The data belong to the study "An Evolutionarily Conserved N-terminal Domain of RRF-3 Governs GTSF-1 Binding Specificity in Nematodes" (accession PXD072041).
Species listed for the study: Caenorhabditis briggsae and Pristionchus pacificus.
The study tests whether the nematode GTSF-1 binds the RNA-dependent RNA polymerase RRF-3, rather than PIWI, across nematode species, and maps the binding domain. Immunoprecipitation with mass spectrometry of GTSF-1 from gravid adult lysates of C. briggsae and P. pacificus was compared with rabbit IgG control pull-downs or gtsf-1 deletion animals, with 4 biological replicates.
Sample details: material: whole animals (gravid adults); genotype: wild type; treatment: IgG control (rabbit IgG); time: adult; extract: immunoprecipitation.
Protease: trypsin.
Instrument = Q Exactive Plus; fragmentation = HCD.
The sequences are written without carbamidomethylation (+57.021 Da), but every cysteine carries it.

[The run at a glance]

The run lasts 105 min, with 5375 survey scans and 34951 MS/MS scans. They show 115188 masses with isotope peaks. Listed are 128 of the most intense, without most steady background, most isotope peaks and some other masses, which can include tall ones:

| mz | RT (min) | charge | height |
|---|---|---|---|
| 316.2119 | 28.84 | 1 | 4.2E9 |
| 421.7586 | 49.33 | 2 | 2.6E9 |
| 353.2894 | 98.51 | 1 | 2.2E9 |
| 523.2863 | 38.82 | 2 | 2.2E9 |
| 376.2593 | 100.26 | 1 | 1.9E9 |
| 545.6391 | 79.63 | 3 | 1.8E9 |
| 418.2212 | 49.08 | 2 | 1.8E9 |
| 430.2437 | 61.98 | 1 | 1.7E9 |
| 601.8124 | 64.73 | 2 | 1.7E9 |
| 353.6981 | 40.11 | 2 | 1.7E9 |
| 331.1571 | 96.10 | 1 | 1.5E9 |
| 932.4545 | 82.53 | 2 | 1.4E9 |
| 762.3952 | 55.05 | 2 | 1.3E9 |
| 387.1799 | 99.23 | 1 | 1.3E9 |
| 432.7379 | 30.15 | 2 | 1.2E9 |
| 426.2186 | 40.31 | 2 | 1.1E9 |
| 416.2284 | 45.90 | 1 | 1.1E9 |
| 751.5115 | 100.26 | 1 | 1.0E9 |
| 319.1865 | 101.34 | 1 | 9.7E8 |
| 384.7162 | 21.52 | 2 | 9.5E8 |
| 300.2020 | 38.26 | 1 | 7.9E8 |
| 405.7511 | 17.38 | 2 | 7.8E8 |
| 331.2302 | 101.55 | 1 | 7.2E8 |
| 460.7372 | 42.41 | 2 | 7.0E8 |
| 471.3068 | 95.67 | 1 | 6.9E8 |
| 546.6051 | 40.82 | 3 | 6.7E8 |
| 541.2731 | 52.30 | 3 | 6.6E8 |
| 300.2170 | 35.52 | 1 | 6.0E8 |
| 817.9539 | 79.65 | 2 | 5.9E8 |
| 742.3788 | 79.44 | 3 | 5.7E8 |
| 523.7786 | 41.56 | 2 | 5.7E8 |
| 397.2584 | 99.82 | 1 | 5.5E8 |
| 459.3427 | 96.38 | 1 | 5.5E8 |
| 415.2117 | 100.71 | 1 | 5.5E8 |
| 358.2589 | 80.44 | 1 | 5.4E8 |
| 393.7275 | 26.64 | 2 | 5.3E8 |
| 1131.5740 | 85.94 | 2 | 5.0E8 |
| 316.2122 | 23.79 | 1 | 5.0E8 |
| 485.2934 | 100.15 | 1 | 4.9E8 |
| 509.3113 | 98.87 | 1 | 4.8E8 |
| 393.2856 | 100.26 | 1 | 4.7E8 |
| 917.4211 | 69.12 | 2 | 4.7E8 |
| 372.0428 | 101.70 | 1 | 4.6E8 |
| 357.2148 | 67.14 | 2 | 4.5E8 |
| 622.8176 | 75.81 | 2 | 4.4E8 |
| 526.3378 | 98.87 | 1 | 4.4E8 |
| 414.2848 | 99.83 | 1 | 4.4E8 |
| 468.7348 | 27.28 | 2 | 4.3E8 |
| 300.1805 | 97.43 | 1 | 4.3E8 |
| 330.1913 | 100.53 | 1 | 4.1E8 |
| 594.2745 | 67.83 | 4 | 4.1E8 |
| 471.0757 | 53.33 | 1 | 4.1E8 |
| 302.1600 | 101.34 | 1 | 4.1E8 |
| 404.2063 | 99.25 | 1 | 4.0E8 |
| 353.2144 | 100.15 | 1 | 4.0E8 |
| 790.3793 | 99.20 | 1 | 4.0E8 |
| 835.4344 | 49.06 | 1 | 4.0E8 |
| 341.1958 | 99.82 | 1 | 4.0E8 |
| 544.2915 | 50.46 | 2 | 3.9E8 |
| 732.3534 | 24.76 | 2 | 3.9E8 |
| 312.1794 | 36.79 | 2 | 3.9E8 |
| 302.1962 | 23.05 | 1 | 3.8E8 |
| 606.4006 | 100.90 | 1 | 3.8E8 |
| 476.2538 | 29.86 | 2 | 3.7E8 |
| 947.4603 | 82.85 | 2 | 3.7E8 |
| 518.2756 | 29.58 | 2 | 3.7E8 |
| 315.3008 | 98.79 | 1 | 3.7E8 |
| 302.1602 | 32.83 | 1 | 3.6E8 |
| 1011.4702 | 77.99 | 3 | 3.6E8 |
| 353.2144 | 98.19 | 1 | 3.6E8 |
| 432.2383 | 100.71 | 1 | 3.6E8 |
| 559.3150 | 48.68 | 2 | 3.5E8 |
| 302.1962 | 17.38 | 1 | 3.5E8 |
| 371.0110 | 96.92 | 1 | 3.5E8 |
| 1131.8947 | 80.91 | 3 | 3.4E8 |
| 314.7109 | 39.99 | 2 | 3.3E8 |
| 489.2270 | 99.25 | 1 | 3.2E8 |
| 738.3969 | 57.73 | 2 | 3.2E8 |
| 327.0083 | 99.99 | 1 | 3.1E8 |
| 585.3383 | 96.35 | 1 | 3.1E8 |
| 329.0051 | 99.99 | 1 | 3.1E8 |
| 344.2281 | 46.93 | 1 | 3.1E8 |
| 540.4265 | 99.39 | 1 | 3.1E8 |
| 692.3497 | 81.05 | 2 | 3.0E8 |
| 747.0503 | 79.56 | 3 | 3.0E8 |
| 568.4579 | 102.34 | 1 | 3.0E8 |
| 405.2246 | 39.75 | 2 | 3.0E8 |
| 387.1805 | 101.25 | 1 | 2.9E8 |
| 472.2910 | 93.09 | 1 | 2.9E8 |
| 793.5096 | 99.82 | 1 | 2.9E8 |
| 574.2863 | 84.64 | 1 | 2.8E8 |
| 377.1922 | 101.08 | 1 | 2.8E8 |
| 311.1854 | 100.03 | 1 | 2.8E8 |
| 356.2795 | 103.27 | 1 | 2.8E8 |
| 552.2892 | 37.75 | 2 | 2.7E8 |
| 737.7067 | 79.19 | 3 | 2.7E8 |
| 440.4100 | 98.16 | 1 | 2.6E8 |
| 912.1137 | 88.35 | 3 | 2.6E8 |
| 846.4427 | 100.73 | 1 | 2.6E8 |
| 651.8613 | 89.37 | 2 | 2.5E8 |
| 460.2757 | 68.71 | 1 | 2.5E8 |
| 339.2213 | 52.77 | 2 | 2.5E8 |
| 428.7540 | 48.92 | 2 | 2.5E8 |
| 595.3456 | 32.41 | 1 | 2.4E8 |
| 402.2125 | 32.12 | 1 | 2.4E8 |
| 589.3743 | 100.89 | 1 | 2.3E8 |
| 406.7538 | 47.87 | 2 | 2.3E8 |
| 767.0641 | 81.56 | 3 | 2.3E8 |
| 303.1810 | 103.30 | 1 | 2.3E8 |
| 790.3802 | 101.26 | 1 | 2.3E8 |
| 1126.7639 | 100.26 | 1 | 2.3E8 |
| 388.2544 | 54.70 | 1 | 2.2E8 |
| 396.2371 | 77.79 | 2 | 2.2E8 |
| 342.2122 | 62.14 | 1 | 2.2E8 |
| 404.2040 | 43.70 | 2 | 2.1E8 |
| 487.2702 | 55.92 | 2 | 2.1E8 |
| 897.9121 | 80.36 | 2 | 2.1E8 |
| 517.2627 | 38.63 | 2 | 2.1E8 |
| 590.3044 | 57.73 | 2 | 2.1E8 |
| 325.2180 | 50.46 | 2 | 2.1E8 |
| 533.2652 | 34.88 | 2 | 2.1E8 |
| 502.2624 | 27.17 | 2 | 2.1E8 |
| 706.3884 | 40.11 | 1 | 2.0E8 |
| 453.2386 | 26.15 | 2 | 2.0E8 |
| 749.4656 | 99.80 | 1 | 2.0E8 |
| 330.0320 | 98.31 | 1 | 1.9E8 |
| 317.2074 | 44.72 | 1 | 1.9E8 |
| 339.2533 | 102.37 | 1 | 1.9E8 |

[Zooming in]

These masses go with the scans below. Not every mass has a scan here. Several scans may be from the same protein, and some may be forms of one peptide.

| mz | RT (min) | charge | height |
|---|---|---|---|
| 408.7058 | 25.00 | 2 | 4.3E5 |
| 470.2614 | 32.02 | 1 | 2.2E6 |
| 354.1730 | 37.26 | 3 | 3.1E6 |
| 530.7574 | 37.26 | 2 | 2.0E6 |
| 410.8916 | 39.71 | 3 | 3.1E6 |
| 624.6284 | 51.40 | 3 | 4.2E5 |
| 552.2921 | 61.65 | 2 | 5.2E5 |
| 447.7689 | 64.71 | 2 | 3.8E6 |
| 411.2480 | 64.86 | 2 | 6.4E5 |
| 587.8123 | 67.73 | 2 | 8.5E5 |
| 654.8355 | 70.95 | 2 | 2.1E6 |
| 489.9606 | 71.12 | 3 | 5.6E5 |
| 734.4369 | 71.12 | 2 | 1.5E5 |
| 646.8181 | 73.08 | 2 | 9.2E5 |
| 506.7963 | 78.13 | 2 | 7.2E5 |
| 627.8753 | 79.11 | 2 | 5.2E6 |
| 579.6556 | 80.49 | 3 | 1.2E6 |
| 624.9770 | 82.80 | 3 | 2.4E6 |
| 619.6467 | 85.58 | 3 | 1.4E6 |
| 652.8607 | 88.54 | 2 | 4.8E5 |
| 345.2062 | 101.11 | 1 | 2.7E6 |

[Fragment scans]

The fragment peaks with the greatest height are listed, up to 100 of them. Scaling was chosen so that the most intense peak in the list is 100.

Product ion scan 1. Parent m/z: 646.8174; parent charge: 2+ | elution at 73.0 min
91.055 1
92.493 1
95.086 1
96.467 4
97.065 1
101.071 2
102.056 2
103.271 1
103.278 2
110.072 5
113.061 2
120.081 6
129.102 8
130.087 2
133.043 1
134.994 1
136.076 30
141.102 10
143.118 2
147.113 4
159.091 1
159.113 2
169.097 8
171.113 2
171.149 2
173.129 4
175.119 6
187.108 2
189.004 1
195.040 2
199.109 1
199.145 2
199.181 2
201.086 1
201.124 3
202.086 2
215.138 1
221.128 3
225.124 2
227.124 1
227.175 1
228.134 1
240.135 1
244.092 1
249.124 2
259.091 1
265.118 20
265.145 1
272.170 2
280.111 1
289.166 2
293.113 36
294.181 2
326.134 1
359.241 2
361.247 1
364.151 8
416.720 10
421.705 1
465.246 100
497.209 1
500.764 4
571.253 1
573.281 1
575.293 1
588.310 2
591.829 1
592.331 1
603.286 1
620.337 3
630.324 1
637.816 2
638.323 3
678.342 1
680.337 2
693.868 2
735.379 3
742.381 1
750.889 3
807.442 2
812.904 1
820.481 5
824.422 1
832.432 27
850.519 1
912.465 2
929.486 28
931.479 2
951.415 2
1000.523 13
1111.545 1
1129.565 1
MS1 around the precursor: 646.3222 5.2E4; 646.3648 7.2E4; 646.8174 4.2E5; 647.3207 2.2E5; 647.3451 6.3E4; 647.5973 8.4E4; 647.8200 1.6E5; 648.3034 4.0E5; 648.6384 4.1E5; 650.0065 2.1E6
Suggested sequence: YEAPPFNDLAR
Estimated probability: 99%
Next best: -
From: PRA1 family protein (WBGene00106790, A0A454Y4P9, Pristionchus pacificus)
Interpreted peaks:
mz,ion
102.056,imm E
120.081,imm F
136.076,imm Y
141.102,AP-CO internal
169.097,AP internal
175.119,y1
201.086,EA internal
265.118,a2
293.113,b2
359.241,y3
364.151,b3
416.720,y7²⁺
465.246,y8²⁺
500.764,y9²⁺
571.253,PPFND internal
588.310,y5
637.816,precursor-H2O²⁺
638.323,precursor-H2O²⁺+i
735.379,y6
832.432,y7
912.465,y8-NH3
929.486,y8
1000.523,y9
1111.545,y10-H2O
1129.565,y10

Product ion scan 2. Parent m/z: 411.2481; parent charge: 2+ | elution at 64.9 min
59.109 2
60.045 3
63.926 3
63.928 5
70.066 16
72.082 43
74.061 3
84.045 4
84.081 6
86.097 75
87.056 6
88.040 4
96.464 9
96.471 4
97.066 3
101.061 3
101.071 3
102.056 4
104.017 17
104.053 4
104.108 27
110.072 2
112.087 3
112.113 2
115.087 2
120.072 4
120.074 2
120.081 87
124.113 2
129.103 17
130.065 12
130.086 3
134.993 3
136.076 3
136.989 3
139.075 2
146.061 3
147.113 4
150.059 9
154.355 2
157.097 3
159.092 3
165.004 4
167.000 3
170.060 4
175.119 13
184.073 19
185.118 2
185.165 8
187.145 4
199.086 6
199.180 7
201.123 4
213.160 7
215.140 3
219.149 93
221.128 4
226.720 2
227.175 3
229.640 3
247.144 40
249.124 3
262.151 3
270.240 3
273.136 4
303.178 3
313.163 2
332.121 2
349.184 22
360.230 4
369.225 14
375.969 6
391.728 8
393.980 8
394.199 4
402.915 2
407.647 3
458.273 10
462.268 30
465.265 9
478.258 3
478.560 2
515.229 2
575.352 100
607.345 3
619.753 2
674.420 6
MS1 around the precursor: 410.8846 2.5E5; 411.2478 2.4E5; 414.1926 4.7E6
Suggested sequence: FVLLSSR
Estimated probability: 50%
Next best: FVLISSR, probability 50%
From: Edg1 TPR repeats region domain-containing protein (WBGene00112379, A0A8R1UEL4, Pristionchus pacificus)
Interpreted peaks (best match):
mz,ion
60.045,imm S
72.082,imm V
86.097,imm L/I
112.087,imm R-NH3
120.081,imm F
175.119,y1
185.165,VL-CO internal
199.180,LL-CO internal
201.123,LS internal
213.160,VL internal
219.149,a2
227.175,LL internal
247.144,b2
262.151,y2
349.184,y3
360.230,b3
462.268,y4
575.352,y5
674.420,y6

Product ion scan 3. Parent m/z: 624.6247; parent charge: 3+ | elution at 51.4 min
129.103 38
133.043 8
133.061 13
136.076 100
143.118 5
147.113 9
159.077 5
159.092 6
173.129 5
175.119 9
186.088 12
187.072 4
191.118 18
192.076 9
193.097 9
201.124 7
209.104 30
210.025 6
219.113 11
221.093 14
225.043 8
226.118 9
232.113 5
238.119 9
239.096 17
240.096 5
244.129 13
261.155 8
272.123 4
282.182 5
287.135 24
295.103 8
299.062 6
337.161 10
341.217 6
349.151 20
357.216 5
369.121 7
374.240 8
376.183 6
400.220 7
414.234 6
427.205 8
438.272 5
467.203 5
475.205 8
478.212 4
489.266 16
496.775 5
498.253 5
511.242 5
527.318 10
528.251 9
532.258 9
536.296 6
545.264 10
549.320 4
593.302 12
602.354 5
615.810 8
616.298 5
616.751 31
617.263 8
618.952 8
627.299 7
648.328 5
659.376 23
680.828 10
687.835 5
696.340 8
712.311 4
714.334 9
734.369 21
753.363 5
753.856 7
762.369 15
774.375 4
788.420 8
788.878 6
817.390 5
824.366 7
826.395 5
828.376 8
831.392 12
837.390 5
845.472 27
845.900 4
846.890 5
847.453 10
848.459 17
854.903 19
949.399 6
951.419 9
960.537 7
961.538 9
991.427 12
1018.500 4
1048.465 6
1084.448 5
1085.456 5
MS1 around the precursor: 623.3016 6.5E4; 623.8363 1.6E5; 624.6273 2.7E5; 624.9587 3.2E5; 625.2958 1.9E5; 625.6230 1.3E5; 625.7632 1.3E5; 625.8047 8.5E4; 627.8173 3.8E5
Suggested sequence: YGQYAKEDEEGLDKIN
Estimated probability: 98%
Next best: -
From: Fatty acid hydroxylase domain-containing protein (WBGene00107041, A0A454Y3Z4, Pristionchus pacificus)
Interpreted peaks:
mz,ion
133.061,y1
136.076,imm Y
193.097,a2
221.093,b2
349.151,b3
357.216,y3-NH3
374.240,y3
414.234,GLDK internal
478.212,b8²⁺
489.266,y4
602.354,y5
618.952,precursor-NH3³⁺
659.376,y6
680.828,y12²⁺
753.363,y13-H2O²⁺
753.856,y13-NH3²⁺
762.369,y13²⁺
788.420,y7
817.390,y14-H2O²⁺
826.395,y14²⁺
845.900,y15-H2O²⁺
854.903,y15²⁺
1084.448,b9
1085.456,b9+i

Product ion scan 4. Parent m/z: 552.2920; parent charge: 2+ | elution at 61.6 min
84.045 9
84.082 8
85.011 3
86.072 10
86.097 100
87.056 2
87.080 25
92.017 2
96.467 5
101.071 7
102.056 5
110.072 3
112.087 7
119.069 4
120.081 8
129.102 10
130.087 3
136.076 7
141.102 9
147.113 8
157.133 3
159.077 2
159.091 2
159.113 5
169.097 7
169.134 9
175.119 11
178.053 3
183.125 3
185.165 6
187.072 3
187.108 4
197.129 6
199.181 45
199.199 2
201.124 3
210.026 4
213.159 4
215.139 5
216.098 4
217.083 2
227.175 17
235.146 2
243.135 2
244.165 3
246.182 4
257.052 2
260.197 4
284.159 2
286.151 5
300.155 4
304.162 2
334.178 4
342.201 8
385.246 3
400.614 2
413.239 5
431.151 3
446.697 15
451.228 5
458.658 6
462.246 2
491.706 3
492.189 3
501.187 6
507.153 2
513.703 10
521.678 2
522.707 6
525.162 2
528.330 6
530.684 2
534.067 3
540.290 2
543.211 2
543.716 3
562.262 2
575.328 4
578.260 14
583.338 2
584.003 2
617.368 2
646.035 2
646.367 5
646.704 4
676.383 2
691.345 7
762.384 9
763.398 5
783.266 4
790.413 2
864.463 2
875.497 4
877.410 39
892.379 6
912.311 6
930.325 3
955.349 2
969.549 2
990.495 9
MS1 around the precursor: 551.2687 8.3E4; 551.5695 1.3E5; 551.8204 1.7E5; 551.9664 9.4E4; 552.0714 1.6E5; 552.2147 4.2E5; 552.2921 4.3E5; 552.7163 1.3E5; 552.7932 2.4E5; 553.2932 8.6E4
Suggested sequence: ILDAIGCDVK
Estimated probability: 99%
Next best: -
From: PRA1 family protein (WBGene00106790, A0A454Y4P9, Pristionchus pacificus)
Interpreted peaks:
mz,ion
84.082,imm K-NH3
86.097,imm L/I
129.102,y1-H2O
130.087,y1-NH3
147.113,y1
159.077,DA-CO internal
187.072,DA internal
199.181,a2
227.175,b2
246.182,y2
300.155,LDA internal
342.201,b3
385.246,a4
413.239,b4
578.260,y5
691.345,y6
762.384,y7
877.410,y8
990.495,y9

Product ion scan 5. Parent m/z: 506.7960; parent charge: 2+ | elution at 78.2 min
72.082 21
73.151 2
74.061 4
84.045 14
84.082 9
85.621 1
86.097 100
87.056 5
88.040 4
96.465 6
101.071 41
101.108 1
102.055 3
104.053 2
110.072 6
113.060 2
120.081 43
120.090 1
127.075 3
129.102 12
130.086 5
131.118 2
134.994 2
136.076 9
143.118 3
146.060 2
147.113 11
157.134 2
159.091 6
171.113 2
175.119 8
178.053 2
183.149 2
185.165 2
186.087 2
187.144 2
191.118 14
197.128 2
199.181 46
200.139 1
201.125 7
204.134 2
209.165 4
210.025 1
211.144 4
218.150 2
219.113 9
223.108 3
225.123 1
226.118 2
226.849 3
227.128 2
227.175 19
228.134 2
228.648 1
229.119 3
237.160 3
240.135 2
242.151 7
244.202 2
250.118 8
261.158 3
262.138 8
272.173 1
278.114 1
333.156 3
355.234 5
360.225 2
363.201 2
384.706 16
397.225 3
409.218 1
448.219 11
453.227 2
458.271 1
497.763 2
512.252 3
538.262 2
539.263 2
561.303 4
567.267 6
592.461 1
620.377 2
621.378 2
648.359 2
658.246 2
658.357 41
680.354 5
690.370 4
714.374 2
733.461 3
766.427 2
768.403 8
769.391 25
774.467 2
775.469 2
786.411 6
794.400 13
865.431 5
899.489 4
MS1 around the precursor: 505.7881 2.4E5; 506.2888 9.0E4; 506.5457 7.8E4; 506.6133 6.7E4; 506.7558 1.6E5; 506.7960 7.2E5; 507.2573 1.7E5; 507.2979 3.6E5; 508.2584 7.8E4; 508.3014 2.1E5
Suggested sequence: LLQPLWDK
Estimated probability: 99%
Next best: -
From: Fatty acid hydroxylase domain-containing protein (WBGene00107041, A0A454Y3Z4, Pristionchus pacificus)
Interpreted peaks:
mz,ion
84.045,imm Q-NH3
84.082,imm K-NH3
86.097,imm L/I
88.040,imm D
101.071,imm Q
101.108,imm K
129.102,y1-H2O
130.086,y1-NH3
147.113,y1
159.091,imm W
183.149,PL-CO internal
199.181,a2
209.165,b2-H2O
211.144,PL internal
226.118,QP internal
227.175,b2
242.151,LQ internal
262.138,y2
355.234,b3
384.706,y6-H2O²⁺
397.225,PLW internal
448.219,y3
512.252,PLWD internal
561.303,y4
658.357,y5
768.403,y6-H2O
769.391,y6-NH3
786.411,y6

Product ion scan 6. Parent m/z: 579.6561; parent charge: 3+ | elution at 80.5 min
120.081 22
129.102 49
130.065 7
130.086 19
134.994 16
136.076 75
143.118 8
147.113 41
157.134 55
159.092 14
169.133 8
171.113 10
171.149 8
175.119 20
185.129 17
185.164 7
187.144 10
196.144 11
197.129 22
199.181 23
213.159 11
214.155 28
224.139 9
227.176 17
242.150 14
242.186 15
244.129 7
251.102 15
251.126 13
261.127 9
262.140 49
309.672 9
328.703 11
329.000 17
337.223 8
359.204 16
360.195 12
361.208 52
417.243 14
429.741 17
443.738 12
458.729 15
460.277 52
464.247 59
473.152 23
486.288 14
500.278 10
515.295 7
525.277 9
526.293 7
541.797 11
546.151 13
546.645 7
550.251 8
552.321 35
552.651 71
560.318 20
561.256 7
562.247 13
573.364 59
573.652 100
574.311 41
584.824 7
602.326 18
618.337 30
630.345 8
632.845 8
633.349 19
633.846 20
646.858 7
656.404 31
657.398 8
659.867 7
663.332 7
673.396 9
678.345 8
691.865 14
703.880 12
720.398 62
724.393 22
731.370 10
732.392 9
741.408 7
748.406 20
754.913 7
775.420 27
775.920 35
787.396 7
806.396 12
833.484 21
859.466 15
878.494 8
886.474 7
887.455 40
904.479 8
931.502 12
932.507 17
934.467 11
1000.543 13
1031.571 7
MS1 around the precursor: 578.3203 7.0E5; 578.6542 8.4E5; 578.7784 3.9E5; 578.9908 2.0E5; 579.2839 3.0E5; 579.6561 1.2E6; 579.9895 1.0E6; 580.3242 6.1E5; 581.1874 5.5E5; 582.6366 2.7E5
Suggested sequence: QLLKEEYLM[Oxidation]IVVDK
Estimated probability: 99%
Next best: -
From: RNA helicase (WBGene00100404, A0A2A6BNM1, Pristionchus pacificus)
Interpreted peaks:
mz,ion
129.102,y1-H2O
130.086,y1-NH3
136.076,imm Y
147.113,y1
214.155,a2
224.139,b2-H2O
242.150,b2
244.129,y2-H2O
262.140,y2
337.223,b3-H2O
360.195,M[Oxidation]IV internal
361.208,y3
417.243,y7²⁺
443.738,b7-H2O²⁺
460.277,y4
500.278,b8-H2O²⁺
550.251,KEEY internal
573.364,y5
573.652,precursor-H2O³⁺
630.345,b10-H2O²⁺
659.867,y11-CH4SO²⁺
691.865,y11²⁺
720.398,y6
724.393,b6-NH3
741.408,b6
748.406,y12²⁺
833.484,y7
886.474,b7-H2O
887.455,b7-NH3
904.479,b7
1000.543,b8-NH3

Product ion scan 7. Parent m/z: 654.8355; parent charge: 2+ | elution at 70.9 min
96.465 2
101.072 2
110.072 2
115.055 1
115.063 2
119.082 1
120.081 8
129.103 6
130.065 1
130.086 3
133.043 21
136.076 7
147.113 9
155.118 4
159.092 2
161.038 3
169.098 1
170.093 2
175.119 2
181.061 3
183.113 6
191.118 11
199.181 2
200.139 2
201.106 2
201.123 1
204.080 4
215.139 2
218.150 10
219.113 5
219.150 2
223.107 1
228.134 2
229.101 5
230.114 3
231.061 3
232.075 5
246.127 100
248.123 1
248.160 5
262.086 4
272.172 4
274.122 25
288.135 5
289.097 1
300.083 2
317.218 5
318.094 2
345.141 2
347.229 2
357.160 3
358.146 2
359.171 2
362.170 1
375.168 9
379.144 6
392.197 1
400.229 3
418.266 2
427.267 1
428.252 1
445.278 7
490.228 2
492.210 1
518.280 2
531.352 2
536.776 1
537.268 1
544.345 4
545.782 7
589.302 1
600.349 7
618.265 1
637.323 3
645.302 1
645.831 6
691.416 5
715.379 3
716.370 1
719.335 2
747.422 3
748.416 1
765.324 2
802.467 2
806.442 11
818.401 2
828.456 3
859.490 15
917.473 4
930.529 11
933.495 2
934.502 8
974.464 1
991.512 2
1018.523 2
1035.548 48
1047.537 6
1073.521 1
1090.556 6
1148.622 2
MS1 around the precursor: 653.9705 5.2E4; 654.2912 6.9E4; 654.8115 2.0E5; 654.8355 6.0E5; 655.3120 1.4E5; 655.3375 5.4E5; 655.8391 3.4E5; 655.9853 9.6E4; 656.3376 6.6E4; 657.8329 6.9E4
Suggested sequence: CITQDFVQVAK
Estimated probability: 99%
Next best: -
From: RNA helicase (WBGene00100404, A0A2A6BNM1, Pristionchus pacificus)
Interpreted peaks:
mz,ion
101.072,imm Q
120.081,imm F
129.103,y1-H2O
130.086,y1-NH3
133.043,a1
147.113,y1
200.139,y2-H2O
201.123,y2-NH3
215.139,IT internal
218.150,y2
228.134,VQ internal
230.114,TQ internal
246.127,a2
274.122,b2
317.218,y3
345.141,TQD internal
357.160,b3-H2O
362.170,DFV internal
375.168,b3
427.267,y4-H2O
428.252,y4-NH3
445.278,y4
490.228,QDFV internal
492.210,TQDF internal
518.280,y9²⁺
544.345,y5
645.831,precursor-H2O²⁺
691.416,y6
765.324,b6
806.442,y7
917.473,y8-NH3
934.502,y8
1018.523,y9-NH3
1035.548,y9
1148.622,y10

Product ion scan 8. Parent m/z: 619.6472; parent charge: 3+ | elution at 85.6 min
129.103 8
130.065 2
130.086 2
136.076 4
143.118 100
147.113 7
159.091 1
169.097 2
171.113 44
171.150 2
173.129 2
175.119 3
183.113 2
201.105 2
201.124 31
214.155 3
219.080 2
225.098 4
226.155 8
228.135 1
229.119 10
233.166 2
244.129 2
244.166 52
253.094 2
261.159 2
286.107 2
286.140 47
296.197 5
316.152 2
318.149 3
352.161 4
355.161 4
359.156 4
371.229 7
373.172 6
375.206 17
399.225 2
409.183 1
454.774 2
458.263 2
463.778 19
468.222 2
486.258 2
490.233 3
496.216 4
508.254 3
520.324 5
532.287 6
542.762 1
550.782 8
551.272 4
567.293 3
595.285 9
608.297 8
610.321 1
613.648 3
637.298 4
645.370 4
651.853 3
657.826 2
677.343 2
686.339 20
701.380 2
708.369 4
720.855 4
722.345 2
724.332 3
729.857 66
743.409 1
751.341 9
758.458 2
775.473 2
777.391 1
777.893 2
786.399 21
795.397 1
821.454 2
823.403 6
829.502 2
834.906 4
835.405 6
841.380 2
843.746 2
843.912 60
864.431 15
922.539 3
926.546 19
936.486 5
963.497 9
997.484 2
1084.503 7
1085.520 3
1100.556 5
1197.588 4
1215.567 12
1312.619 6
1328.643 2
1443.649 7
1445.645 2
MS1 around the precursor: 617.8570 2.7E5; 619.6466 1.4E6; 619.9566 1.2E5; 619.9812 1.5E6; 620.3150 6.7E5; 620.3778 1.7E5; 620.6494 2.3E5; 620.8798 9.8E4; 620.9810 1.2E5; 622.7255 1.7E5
Suggested sequence: GLDISGVDHVINFDMPK
Estimated probability: 99%
Next best: -
From: RNA helicase (WBGene00100404, A0A2A6BNM1, Pristionchus pacificus)
Interpreted peaks:
mz,ion
129.103,y1-H2O
130.086,y1-NH3
143.118,a2
147.113,y1
171.113,b2
173.129,IS-CO internal
183.113,IS-H2O internal
201.124,IS internal
225.098,DH-CO internal
226.155,y2-H2O
228.135,IN internal
229.119,LD internal
244.129,SGV internal
244.166,y2
253.094,DH internal
286.140,b3
316.152,DIS internal
352.161,VDH internal
359.156,SGVD internal
371.229,a4
373.172,DISG internal
375.206,y3
399.225,b4
409.183,GVDH internal
458.263,a5
486.258,b5
490.233,y4
550.782,y9²⁺
608.297,y10²⁺
613.648,precursor-H2O³⁺
637.298,y5
657.826,y11²⁺
686.339,y12²⁺
720.855,y13-H2O²⁺
729.857,y13²⁺
751.341,y6
777.391,y14-H2O²⁺
777.893,y14-H2O²⁺+i
786.399,y14²⁺
834.906,y15-H2O²⁺
835.405,y15-NH3²⁺
843.912,y15²⁺
864.431,y7
963.497,y8
1100.556,y9

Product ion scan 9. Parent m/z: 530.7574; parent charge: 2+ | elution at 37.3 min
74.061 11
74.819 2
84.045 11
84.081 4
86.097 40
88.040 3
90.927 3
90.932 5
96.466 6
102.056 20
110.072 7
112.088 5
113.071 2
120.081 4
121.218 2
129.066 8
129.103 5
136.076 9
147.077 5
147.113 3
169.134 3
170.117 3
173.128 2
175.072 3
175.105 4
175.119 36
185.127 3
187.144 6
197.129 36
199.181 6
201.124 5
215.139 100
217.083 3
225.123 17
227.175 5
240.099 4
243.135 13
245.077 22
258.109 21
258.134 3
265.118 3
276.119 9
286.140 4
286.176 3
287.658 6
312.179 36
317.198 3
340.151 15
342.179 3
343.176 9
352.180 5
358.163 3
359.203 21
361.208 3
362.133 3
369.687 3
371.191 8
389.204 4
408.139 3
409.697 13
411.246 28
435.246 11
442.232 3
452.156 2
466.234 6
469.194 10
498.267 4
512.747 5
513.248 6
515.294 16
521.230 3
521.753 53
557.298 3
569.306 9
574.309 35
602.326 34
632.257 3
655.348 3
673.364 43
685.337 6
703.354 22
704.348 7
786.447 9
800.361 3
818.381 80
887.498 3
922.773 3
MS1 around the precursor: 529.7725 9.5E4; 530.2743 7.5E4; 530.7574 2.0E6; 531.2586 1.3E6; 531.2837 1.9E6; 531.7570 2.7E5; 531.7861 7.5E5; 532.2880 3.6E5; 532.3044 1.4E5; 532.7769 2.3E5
Suggested sequence: EIDEYVHR
Estimated probability: 98%
Next best: -
From: RNA helicase (WBGene00100404, A0A2A6BNM1, Pristionchus pacificus)
Interpreted peaks:
mz,ion
84.045,imm E-H2O
86.097,imm L/I
88.040,imm D
102.056,a1
110.072,imm H
112.088,imm R-NH3
136.076,imm Y
175.119,y1
215.139,a2
217.083,DE-CO internal
225.123,b2-H2O
243.135,b2
245.077,DE internal
287.658,y4²⁺
312.179,y2
340.151,b3-H2O
343.176,y5-H2O²⁺
352.180,y5²⁺
358.163,b3
408.139,DEY internal
409.697,y6²⁺
411.246,y3
466.234,y7²⁺
469.194,b4-H2O
521.753,precursor-H2O²⁺
574.309,y4
632.257,b5-H2O
685.337,y5-H2O
703.354,y5
800.361,y6-H2O
818.381,y6

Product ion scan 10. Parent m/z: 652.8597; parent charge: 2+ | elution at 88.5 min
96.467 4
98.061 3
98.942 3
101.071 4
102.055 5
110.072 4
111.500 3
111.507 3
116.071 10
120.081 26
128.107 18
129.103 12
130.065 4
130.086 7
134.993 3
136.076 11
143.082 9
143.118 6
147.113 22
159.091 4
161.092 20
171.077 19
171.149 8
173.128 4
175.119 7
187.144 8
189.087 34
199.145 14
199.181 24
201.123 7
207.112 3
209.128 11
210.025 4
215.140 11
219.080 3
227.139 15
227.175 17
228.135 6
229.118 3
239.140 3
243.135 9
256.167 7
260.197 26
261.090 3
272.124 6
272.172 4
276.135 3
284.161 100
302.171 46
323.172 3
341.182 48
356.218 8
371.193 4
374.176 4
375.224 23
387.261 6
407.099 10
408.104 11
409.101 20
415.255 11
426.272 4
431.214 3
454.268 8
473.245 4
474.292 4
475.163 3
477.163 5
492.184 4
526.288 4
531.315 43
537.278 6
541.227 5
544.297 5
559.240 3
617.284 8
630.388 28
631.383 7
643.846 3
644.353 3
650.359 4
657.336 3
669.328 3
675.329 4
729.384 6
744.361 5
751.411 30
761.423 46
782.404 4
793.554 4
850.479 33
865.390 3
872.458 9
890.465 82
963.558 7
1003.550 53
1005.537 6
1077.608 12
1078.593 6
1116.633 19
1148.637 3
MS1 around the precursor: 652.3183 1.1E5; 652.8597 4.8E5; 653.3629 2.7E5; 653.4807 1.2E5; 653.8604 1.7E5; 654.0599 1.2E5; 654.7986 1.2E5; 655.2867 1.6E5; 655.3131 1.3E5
Suggested sequence: STLLEMVGVDIK
Estimated probability: 99%
Next best: -
From: RNA helicase (WBGene00100404, A0A2A6BNM1, Pristionchus pacificus)
Interpreted peaks:
mz,ion
102.055,imm E
129.103,y1-H2O
130.086,y1-NH3
147.113,y1
161.092,a2
171.077,b2-H2O
187.144,TL-CO internal
189.087,b2
199.181,LL-CO internal
201.123,DI-CO internal
215.140,TL internal
227.175,LL internal
229.118,DI internal
243.135,LE internal
256.167,VGV internal
260.197,y2
261.090,EM internal
272.124,GVD internal
284.161,b3-H2O
302.171,b3
356.218,LLE internal
371.193,VGVD internal
374.176,LEM internal
375.224,y3
387.261,a4
415.255,b4
473.245,LEMV internal
474.292,y4
526.288,b5-H2O
531.315,y5
544.297,b5
630.388,y6
644.353,precursor-NH3²⁺
761.423,y7
872.458,y8-H2O
890.465,y8
1003.550,y9
1116.633,y10

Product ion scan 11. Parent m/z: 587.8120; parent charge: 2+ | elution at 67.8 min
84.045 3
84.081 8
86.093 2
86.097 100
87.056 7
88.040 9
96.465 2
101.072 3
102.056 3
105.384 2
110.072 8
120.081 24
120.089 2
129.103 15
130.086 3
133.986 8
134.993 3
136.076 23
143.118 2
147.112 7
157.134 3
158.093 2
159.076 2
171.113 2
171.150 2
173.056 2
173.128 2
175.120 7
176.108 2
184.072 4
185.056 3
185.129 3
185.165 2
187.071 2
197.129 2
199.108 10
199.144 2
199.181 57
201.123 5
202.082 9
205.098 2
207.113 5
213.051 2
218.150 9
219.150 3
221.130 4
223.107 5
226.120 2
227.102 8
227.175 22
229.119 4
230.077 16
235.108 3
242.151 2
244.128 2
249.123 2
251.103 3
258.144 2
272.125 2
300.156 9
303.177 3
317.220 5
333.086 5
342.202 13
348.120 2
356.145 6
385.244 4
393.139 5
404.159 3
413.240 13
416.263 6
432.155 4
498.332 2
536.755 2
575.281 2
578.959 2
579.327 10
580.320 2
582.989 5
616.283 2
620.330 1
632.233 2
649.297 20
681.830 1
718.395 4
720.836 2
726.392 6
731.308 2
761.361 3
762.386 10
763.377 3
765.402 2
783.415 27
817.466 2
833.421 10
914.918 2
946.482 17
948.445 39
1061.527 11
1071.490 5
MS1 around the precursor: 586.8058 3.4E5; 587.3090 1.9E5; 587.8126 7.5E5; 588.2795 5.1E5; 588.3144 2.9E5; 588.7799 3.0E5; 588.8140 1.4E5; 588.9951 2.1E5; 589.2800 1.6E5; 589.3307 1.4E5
Compared with scan 4, the neutral mass is about 71.04 Da heavier. Recurring here: scan 4's b2, b3 and b4. Shifted by that mass: that scan's y1 to 218.150 (y2 here), y2 to 317.220 (y3 here), y5 to 649.297 (y6 here), y6 to 762.386 (y7 here), y7 to 833.421 (y8 here).
Suggested sequence: ILDAIGCDVKA
Estimated probability: 99%
Next best: -
From: PRA1 family protein (WBGene00106790, A0A454Y4P9, Pristionchus pacificus)
Interpreted peaks:
mz,ion
84.081,imm K-NH3
86.097,imm L/I
88.040,imm D
143.118,IG-CO internal
157.134,AI-CO internal
159.076,DA-CO internal
171.113,IG internal
185.129,AI internal
187.071,DA internal
199.181,a2
201.123,y2-NH3
218.150,y2
227.175,b2
229.119,LD internal
242.151,AIG internal
300.156,LDA internal
317.220,y3
333.086,GCD internal
342.202,b3
385.244,a4
413.240,b4
432.155,GCDV internal
649.297,y6
762.386,y7
833.421,y8
948.445,y9
1061.527,y10
Likely also present: NDYGFYIQR, charge 2, m/z 588.28; its peaks: y1 175.120, b2 230.077, y2 303.177, b3 393.139, y3 416.263, y4 579.327, y5 726.392, y6 783.415, y7 946.482

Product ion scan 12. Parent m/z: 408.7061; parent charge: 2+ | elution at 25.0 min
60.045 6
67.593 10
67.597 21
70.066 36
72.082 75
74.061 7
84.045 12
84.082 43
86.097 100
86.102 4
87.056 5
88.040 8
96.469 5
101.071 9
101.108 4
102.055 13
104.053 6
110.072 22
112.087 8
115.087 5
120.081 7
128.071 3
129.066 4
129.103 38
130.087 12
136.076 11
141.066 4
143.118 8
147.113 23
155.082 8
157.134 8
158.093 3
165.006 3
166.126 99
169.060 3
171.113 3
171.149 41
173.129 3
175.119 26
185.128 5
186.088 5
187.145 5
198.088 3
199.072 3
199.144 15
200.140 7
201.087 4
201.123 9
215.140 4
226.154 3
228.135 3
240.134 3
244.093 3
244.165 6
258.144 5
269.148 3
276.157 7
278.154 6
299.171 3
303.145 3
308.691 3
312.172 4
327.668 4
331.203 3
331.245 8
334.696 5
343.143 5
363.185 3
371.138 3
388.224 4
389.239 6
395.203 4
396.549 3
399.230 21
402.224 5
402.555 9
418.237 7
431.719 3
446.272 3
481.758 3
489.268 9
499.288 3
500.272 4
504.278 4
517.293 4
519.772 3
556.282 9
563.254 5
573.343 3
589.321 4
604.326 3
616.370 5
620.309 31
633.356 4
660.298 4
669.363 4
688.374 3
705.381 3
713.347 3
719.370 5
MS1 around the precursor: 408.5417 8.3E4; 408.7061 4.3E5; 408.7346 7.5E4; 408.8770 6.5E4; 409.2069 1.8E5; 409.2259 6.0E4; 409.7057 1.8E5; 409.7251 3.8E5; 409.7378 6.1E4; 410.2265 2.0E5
Suggested sequence: unidentified

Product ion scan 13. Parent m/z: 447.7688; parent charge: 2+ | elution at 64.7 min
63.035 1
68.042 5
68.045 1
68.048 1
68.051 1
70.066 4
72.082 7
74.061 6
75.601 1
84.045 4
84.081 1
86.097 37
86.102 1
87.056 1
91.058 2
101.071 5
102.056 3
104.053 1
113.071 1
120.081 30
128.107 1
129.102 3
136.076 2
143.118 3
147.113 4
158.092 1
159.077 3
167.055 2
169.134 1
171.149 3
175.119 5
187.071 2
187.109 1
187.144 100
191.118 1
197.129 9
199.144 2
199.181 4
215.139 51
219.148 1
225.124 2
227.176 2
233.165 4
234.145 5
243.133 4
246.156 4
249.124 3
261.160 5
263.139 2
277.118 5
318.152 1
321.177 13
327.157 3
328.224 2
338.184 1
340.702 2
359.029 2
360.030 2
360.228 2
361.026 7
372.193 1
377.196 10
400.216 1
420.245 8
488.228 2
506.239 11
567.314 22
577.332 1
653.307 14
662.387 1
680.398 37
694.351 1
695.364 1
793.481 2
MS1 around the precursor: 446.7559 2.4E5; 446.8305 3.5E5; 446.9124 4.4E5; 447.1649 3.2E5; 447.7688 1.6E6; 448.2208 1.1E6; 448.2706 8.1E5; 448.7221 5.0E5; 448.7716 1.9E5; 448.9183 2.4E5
Suggested sequence: TLIFVSSK
Estimated probability: 99%
Next best: -
From: RNA helicase (WBGene00100404, A0A2A6BNM1, Pristionchus pacificus)
Interpreted peaks:
mz,ion
72.082,imm V
74.061,a1
84.081,imm K-NH3
86.097,imm L/I
120.081,imm F
129.102,y1-H2O
147.113,y1
187.109,VS internal
187.144,a2
197.129,b2-H2O
199.181,LI-CO internal
215.139,b2
227.176,LI internal
233.165,IF-CO internal
234.145,y2
261.160,IF internal
321.177,y3
328.224,b3
340.702,y6²⁺
360.228,IFV internal
420.245,y4
567.314,y5
662.387,y6-H2O
680.398,y6
793.481,y7

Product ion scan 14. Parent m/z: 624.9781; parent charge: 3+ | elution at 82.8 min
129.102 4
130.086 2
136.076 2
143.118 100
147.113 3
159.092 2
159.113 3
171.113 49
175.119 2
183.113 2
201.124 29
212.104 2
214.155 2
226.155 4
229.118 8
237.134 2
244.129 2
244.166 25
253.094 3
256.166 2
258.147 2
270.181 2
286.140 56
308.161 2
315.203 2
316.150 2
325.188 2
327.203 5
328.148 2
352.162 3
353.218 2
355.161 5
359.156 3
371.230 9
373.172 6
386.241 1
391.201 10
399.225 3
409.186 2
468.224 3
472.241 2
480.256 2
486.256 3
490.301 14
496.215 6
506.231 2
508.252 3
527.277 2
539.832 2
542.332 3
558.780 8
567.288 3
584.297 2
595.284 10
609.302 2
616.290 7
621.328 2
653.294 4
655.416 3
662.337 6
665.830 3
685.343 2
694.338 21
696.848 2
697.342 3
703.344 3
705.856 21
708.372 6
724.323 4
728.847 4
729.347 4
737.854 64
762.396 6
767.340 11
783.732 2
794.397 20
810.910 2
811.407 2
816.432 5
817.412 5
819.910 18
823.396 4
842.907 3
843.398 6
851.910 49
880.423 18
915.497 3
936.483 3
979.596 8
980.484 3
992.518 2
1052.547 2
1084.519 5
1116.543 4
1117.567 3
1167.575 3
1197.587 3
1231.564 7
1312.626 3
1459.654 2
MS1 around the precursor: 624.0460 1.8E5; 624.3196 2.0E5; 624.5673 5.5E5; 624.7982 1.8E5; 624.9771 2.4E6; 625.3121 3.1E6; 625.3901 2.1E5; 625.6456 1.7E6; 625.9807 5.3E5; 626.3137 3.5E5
Against scan 8, this peptide measures about 15.99 Da heavier. Shared peaks include that scan's b2, b3, b4, b5, y1 and y2. Moved by the same mass: scan 8's y3 to 391.201, y4 to 506.231, y5 to 653.294, y6 to 767.340, y7 to 880.423.
Suggested sequence: GLDISGVDHVINFDM[Oxidation]PK
Estimated probability: 99%
Next best: -
From: RNA helicase (WBGene00100404, A0A2A6BNM1, Pristionchus pacificus)
Interpreted peaks:
mz,ion
129.102,y1-H2O
130.086,y1-NH3
143.118,a2
147.113,y1
171.113,b2
183.113,IS-H2O internal
201.124,IS internal
226.155,y2-H2O
229.118,LD internal
237.134,HV internal
244.129,SGV internal
244.166,y2
253.094,DH internal
258.147,a3
286.140,b3
316.150,DIS internal
327.203,y3-CH4SO
352.162,VDH internal
359.156,SGVD internal
371.230,a4
373.172,DISG internal
391.201,y3
399.225,b4
409.186,GVDH internal
486.256,b5
506.231,y4
558.780,y9²⁺
584.297,y10-CH4SO²⁺
616.290,y10²⁺
653.294,y5
662.337,y12-CH4SO²⁺
665.830,y11²⁺
694.338,y12²⁺
703.344,y6-CH4SO
705.856,y13-CH4SO²⁺
728.847,y13-H2O²⁺
729.347,y13-NH3²⁺
737.854,y13²⁺
762.396,y14-CH4SO²⁺
767.340,y6
794.397,y14²⁺
819.910,y15-CH4SO²⁺
842.907,y15-H2O²⁺
843.398,y15-NH3²⁺
851.910,y15²⁺
880.423,y7
915.497,y8-CH4SO
1052.547,y9-CH4SO
1116.543,y9
1167.575,y10-CH4SO
1312.626,y11-H2O

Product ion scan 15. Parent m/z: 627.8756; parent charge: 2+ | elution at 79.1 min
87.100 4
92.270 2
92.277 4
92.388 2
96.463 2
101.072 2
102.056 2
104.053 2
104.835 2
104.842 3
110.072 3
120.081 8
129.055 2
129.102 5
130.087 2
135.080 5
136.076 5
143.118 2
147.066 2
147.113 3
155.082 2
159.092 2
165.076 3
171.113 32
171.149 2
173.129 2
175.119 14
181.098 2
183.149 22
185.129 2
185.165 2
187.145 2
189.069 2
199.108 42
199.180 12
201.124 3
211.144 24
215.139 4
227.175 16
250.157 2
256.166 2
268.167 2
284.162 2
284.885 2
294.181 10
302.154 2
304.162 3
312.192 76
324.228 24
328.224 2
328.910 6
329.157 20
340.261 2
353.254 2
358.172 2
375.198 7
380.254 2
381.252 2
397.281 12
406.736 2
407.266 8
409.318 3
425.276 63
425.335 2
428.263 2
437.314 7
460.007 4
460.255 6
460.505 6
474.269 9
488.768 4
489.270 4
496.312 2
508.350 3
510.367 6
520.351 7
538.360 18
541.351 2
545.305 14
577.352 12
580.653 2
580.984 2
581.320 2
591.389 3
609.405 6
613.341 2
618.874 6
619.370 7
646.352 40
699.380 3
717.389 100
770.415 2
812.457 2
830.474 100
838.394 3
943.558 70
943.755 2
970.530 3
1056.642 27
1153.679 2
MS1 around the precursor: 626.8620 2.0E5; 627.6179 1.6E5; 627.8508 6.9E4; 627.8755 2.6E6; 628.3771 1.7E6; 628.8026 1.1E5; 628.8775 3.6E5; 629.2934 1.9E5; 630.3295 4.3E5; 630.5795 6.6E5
Suggested sequence: TPILIATAVAER
Estimated probability: 99%
Next best: -
From: RNA helicase (WBGene00100404, A0A2A6BNM1, Pristionchus pacificus)
Interpreted peaks:
mz,ion
102.056,imm E
171.113,a2
175.119,y1
181.098,b2-H2O
183.149,PI-CO internal
185.129,IA internal
199.108,b2
199.180,IL-CO internal
211.144,PI internal
227.175,IL internal
294.181,b3-H2O
304.162,y2
312.192,b3
324.228,PIL internal
340.261,ILI internal
358.172,y3-NH3
375.198,y3
397.281,a4
406.736,y8-H2O²⁺
407.266,b4-H2O
425.276,b4
437.314,PILI internal
474.269,y4
508.350,PILIA internal
510.367,a5
520.351,b5-H2O
538.360,b5
545.305,y5
577.352,y11²⁺
591.389,b6-H2O
618.874,precursor-H2O²⁺
619.370,precursor-H2O²⁺+i
646.352,y6
699.380,y7-H2O
717.389,y7
812.457,y8-H2O
830.474,y8
943.558,y9
1056.642,y10

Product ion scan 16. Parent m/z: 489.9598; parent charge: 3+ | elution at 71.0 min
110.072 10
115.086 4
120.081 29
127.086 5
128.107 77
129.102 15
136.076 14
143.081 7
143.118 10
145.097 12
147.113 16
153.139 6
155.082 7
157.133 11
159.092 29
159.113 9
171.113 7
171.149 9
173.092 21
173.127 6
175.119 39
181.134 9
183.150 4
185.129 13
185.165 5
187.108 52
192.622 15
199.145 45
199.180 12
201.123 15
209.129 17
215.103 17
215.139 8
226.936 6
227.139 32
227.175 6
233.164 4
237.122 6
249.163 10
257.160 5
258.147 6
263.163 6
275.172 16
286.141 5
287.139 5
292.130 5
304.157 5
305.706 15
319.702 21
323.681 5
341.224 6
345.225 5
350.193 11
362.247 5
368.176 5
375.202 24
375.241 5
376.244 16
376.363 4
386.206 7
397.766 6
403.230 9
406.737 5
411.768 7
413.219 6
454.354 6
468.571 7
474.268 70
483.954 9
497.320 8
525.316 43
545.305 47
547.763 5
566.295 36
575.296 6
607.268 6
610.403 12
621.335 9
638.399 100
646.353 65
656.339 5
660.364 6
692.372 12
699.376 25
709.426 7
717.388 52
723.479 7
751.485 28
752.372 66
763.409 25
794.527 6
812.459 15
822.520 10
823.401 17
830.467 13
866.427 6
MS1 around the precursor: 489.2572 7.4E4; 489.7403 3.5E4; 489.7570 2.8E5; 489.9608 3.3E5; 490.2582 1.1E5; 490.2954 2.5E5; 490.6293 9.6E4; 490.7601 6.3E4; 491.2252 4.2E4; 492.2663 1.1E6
Relative to scan 15, the neutral mass is about 213.12 Da heavier. Shared peaks include that scan's y1, y2, y3, y4, y5, y6, y7 and y8. Shifted by that mass: that scan's b3 to 525.316 (b5 here), b4 to 638.399 (b6 here), b5 to 751.485 (b7 here).
Suggested sequence: GRTPILIATAVAER
Estimated probability: 99%
Next best: -
From: RNA helicase (WBGene00100404, A0A2A6BNM1, Pristionchus pacificus)
Interpreted peaks:
mz,ion
175.119,y1
263.163,b5²⁺
287.139,y2-NH3
304.157,y2
319.702,b6²⁺
323.681,y6²⁺
350.193,y7-H2O²⁺
375.202,y3
376.244,b7²⁺
406.737,y8-H2O²⁺
411.768,b8²⁺
474.268,y4
483.954,precursor-H2O³⁺
497.320,a5
525.316,b5
545.305,y5
610.403,a6
638.399,b6
646.353,y6
699.376,y7-H2O
717.388,y7
751.485,b7
794.527,a8
812.459,y8-H2O
822.520,b8
830.467,y8

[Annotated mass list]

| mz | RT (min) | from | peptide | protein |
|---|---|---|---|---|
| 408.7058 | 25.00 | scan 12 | not assigned | - |
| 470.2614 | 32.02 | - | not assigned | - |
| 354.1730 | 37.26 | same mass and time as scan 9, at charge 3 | EIDEYVHR | RNA helicase (A0A2A6BNM1) |
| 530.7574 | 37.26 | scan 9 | EIDEYVHR | RNA helicase (A0A2A6BNM1) |
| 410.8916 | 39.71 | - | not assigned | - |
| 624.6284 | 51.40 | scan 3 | YGQYAKEDEEGLDKIN | Fatty acid hydroxylase domain-containing protein (A0A454Y3Z4) |
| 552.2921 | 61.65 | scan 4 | ILDAIGCDVK | PRA1 family protein (A0A454Y4P9) |
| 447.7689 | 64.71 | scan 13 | TLIFVSSK | RNA helicase (A0A2A6BNM1) |
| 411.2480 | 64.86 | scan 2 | FVLLSSR (I or L uncertain) | Edg1 TPR repeats region domain-containing protein (A0A8R1UEL4) |
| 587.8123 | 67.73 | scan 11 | ILDAIGCDVKA | PRA1 family protein (A0A454Y4P9) |
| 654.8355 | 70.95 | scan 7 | CITQDFVQVAK | RNA helicase (A0A2A6BNM1) |
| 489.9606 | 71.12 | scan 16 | GRTPILIATAVAER | RNA helicase (A0A2A6BNM1) |
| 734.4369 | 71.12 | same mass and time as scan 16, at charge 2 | GRTPILIATAVAER | RNA helicase (A0A2A6BNM1) |
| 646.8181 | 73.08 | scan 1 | YEAPPFNDLAR | PRA1 family protein (A0A454Y4P9) |
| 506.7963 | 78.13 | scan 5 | LLQPLWDK | Fatty acid hydroxylase domain-containing protein (A0A454Y3Z4) |
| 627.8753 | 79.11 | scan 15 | TPILIATAVAER | RNA helicase (A0A2A6BNM1) |
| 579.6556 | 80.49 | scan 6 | QLLKEEYLM[Oxidation]IVVDK | RNA helicase (A0A2A6BNM1) |
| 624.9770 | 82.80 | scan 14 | GLDISGVDHVINFDM[Oxidation]PK | RNA helicase (A0A2A6BNM1) |
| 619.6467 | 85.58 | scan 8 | GLDISGVDHVINFDMPK | RNA helicase (A0A2A6BNM1) |
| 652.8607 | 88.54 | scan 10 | STLLEMVGVDIK | RNA helicase (A0A2A6BNM1) |
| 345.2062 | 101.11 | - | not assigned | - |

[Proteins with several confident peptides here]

- Scans 1, 4 and 11: 3 peptides of PRA1 family protein (WBGene00106790, A0A454Y4P9, Pristionchus pacificus). These scans cover residues 43-53 and 187-197 of its 197 residues.
- Scans 3 and 5: 2 peptides of Fatty acid hydroxylase domain-containing protein (WBGene00107041, A0A454Y3Z4, Pristionchus pacificus). These scans cover residues 25-32 and 287-302 of its 302 residues.
- Scans 6, 7, 8, 9, 10, 13, 14, 15 and 16: 8 peptides of RNA helicase (WBGene00100404, A0A2A6BNM1, Pristionchus pacificus). These scans cover residues 589-602, 609-619, 624-635, 650-657 and 696-734 of its 810 residues.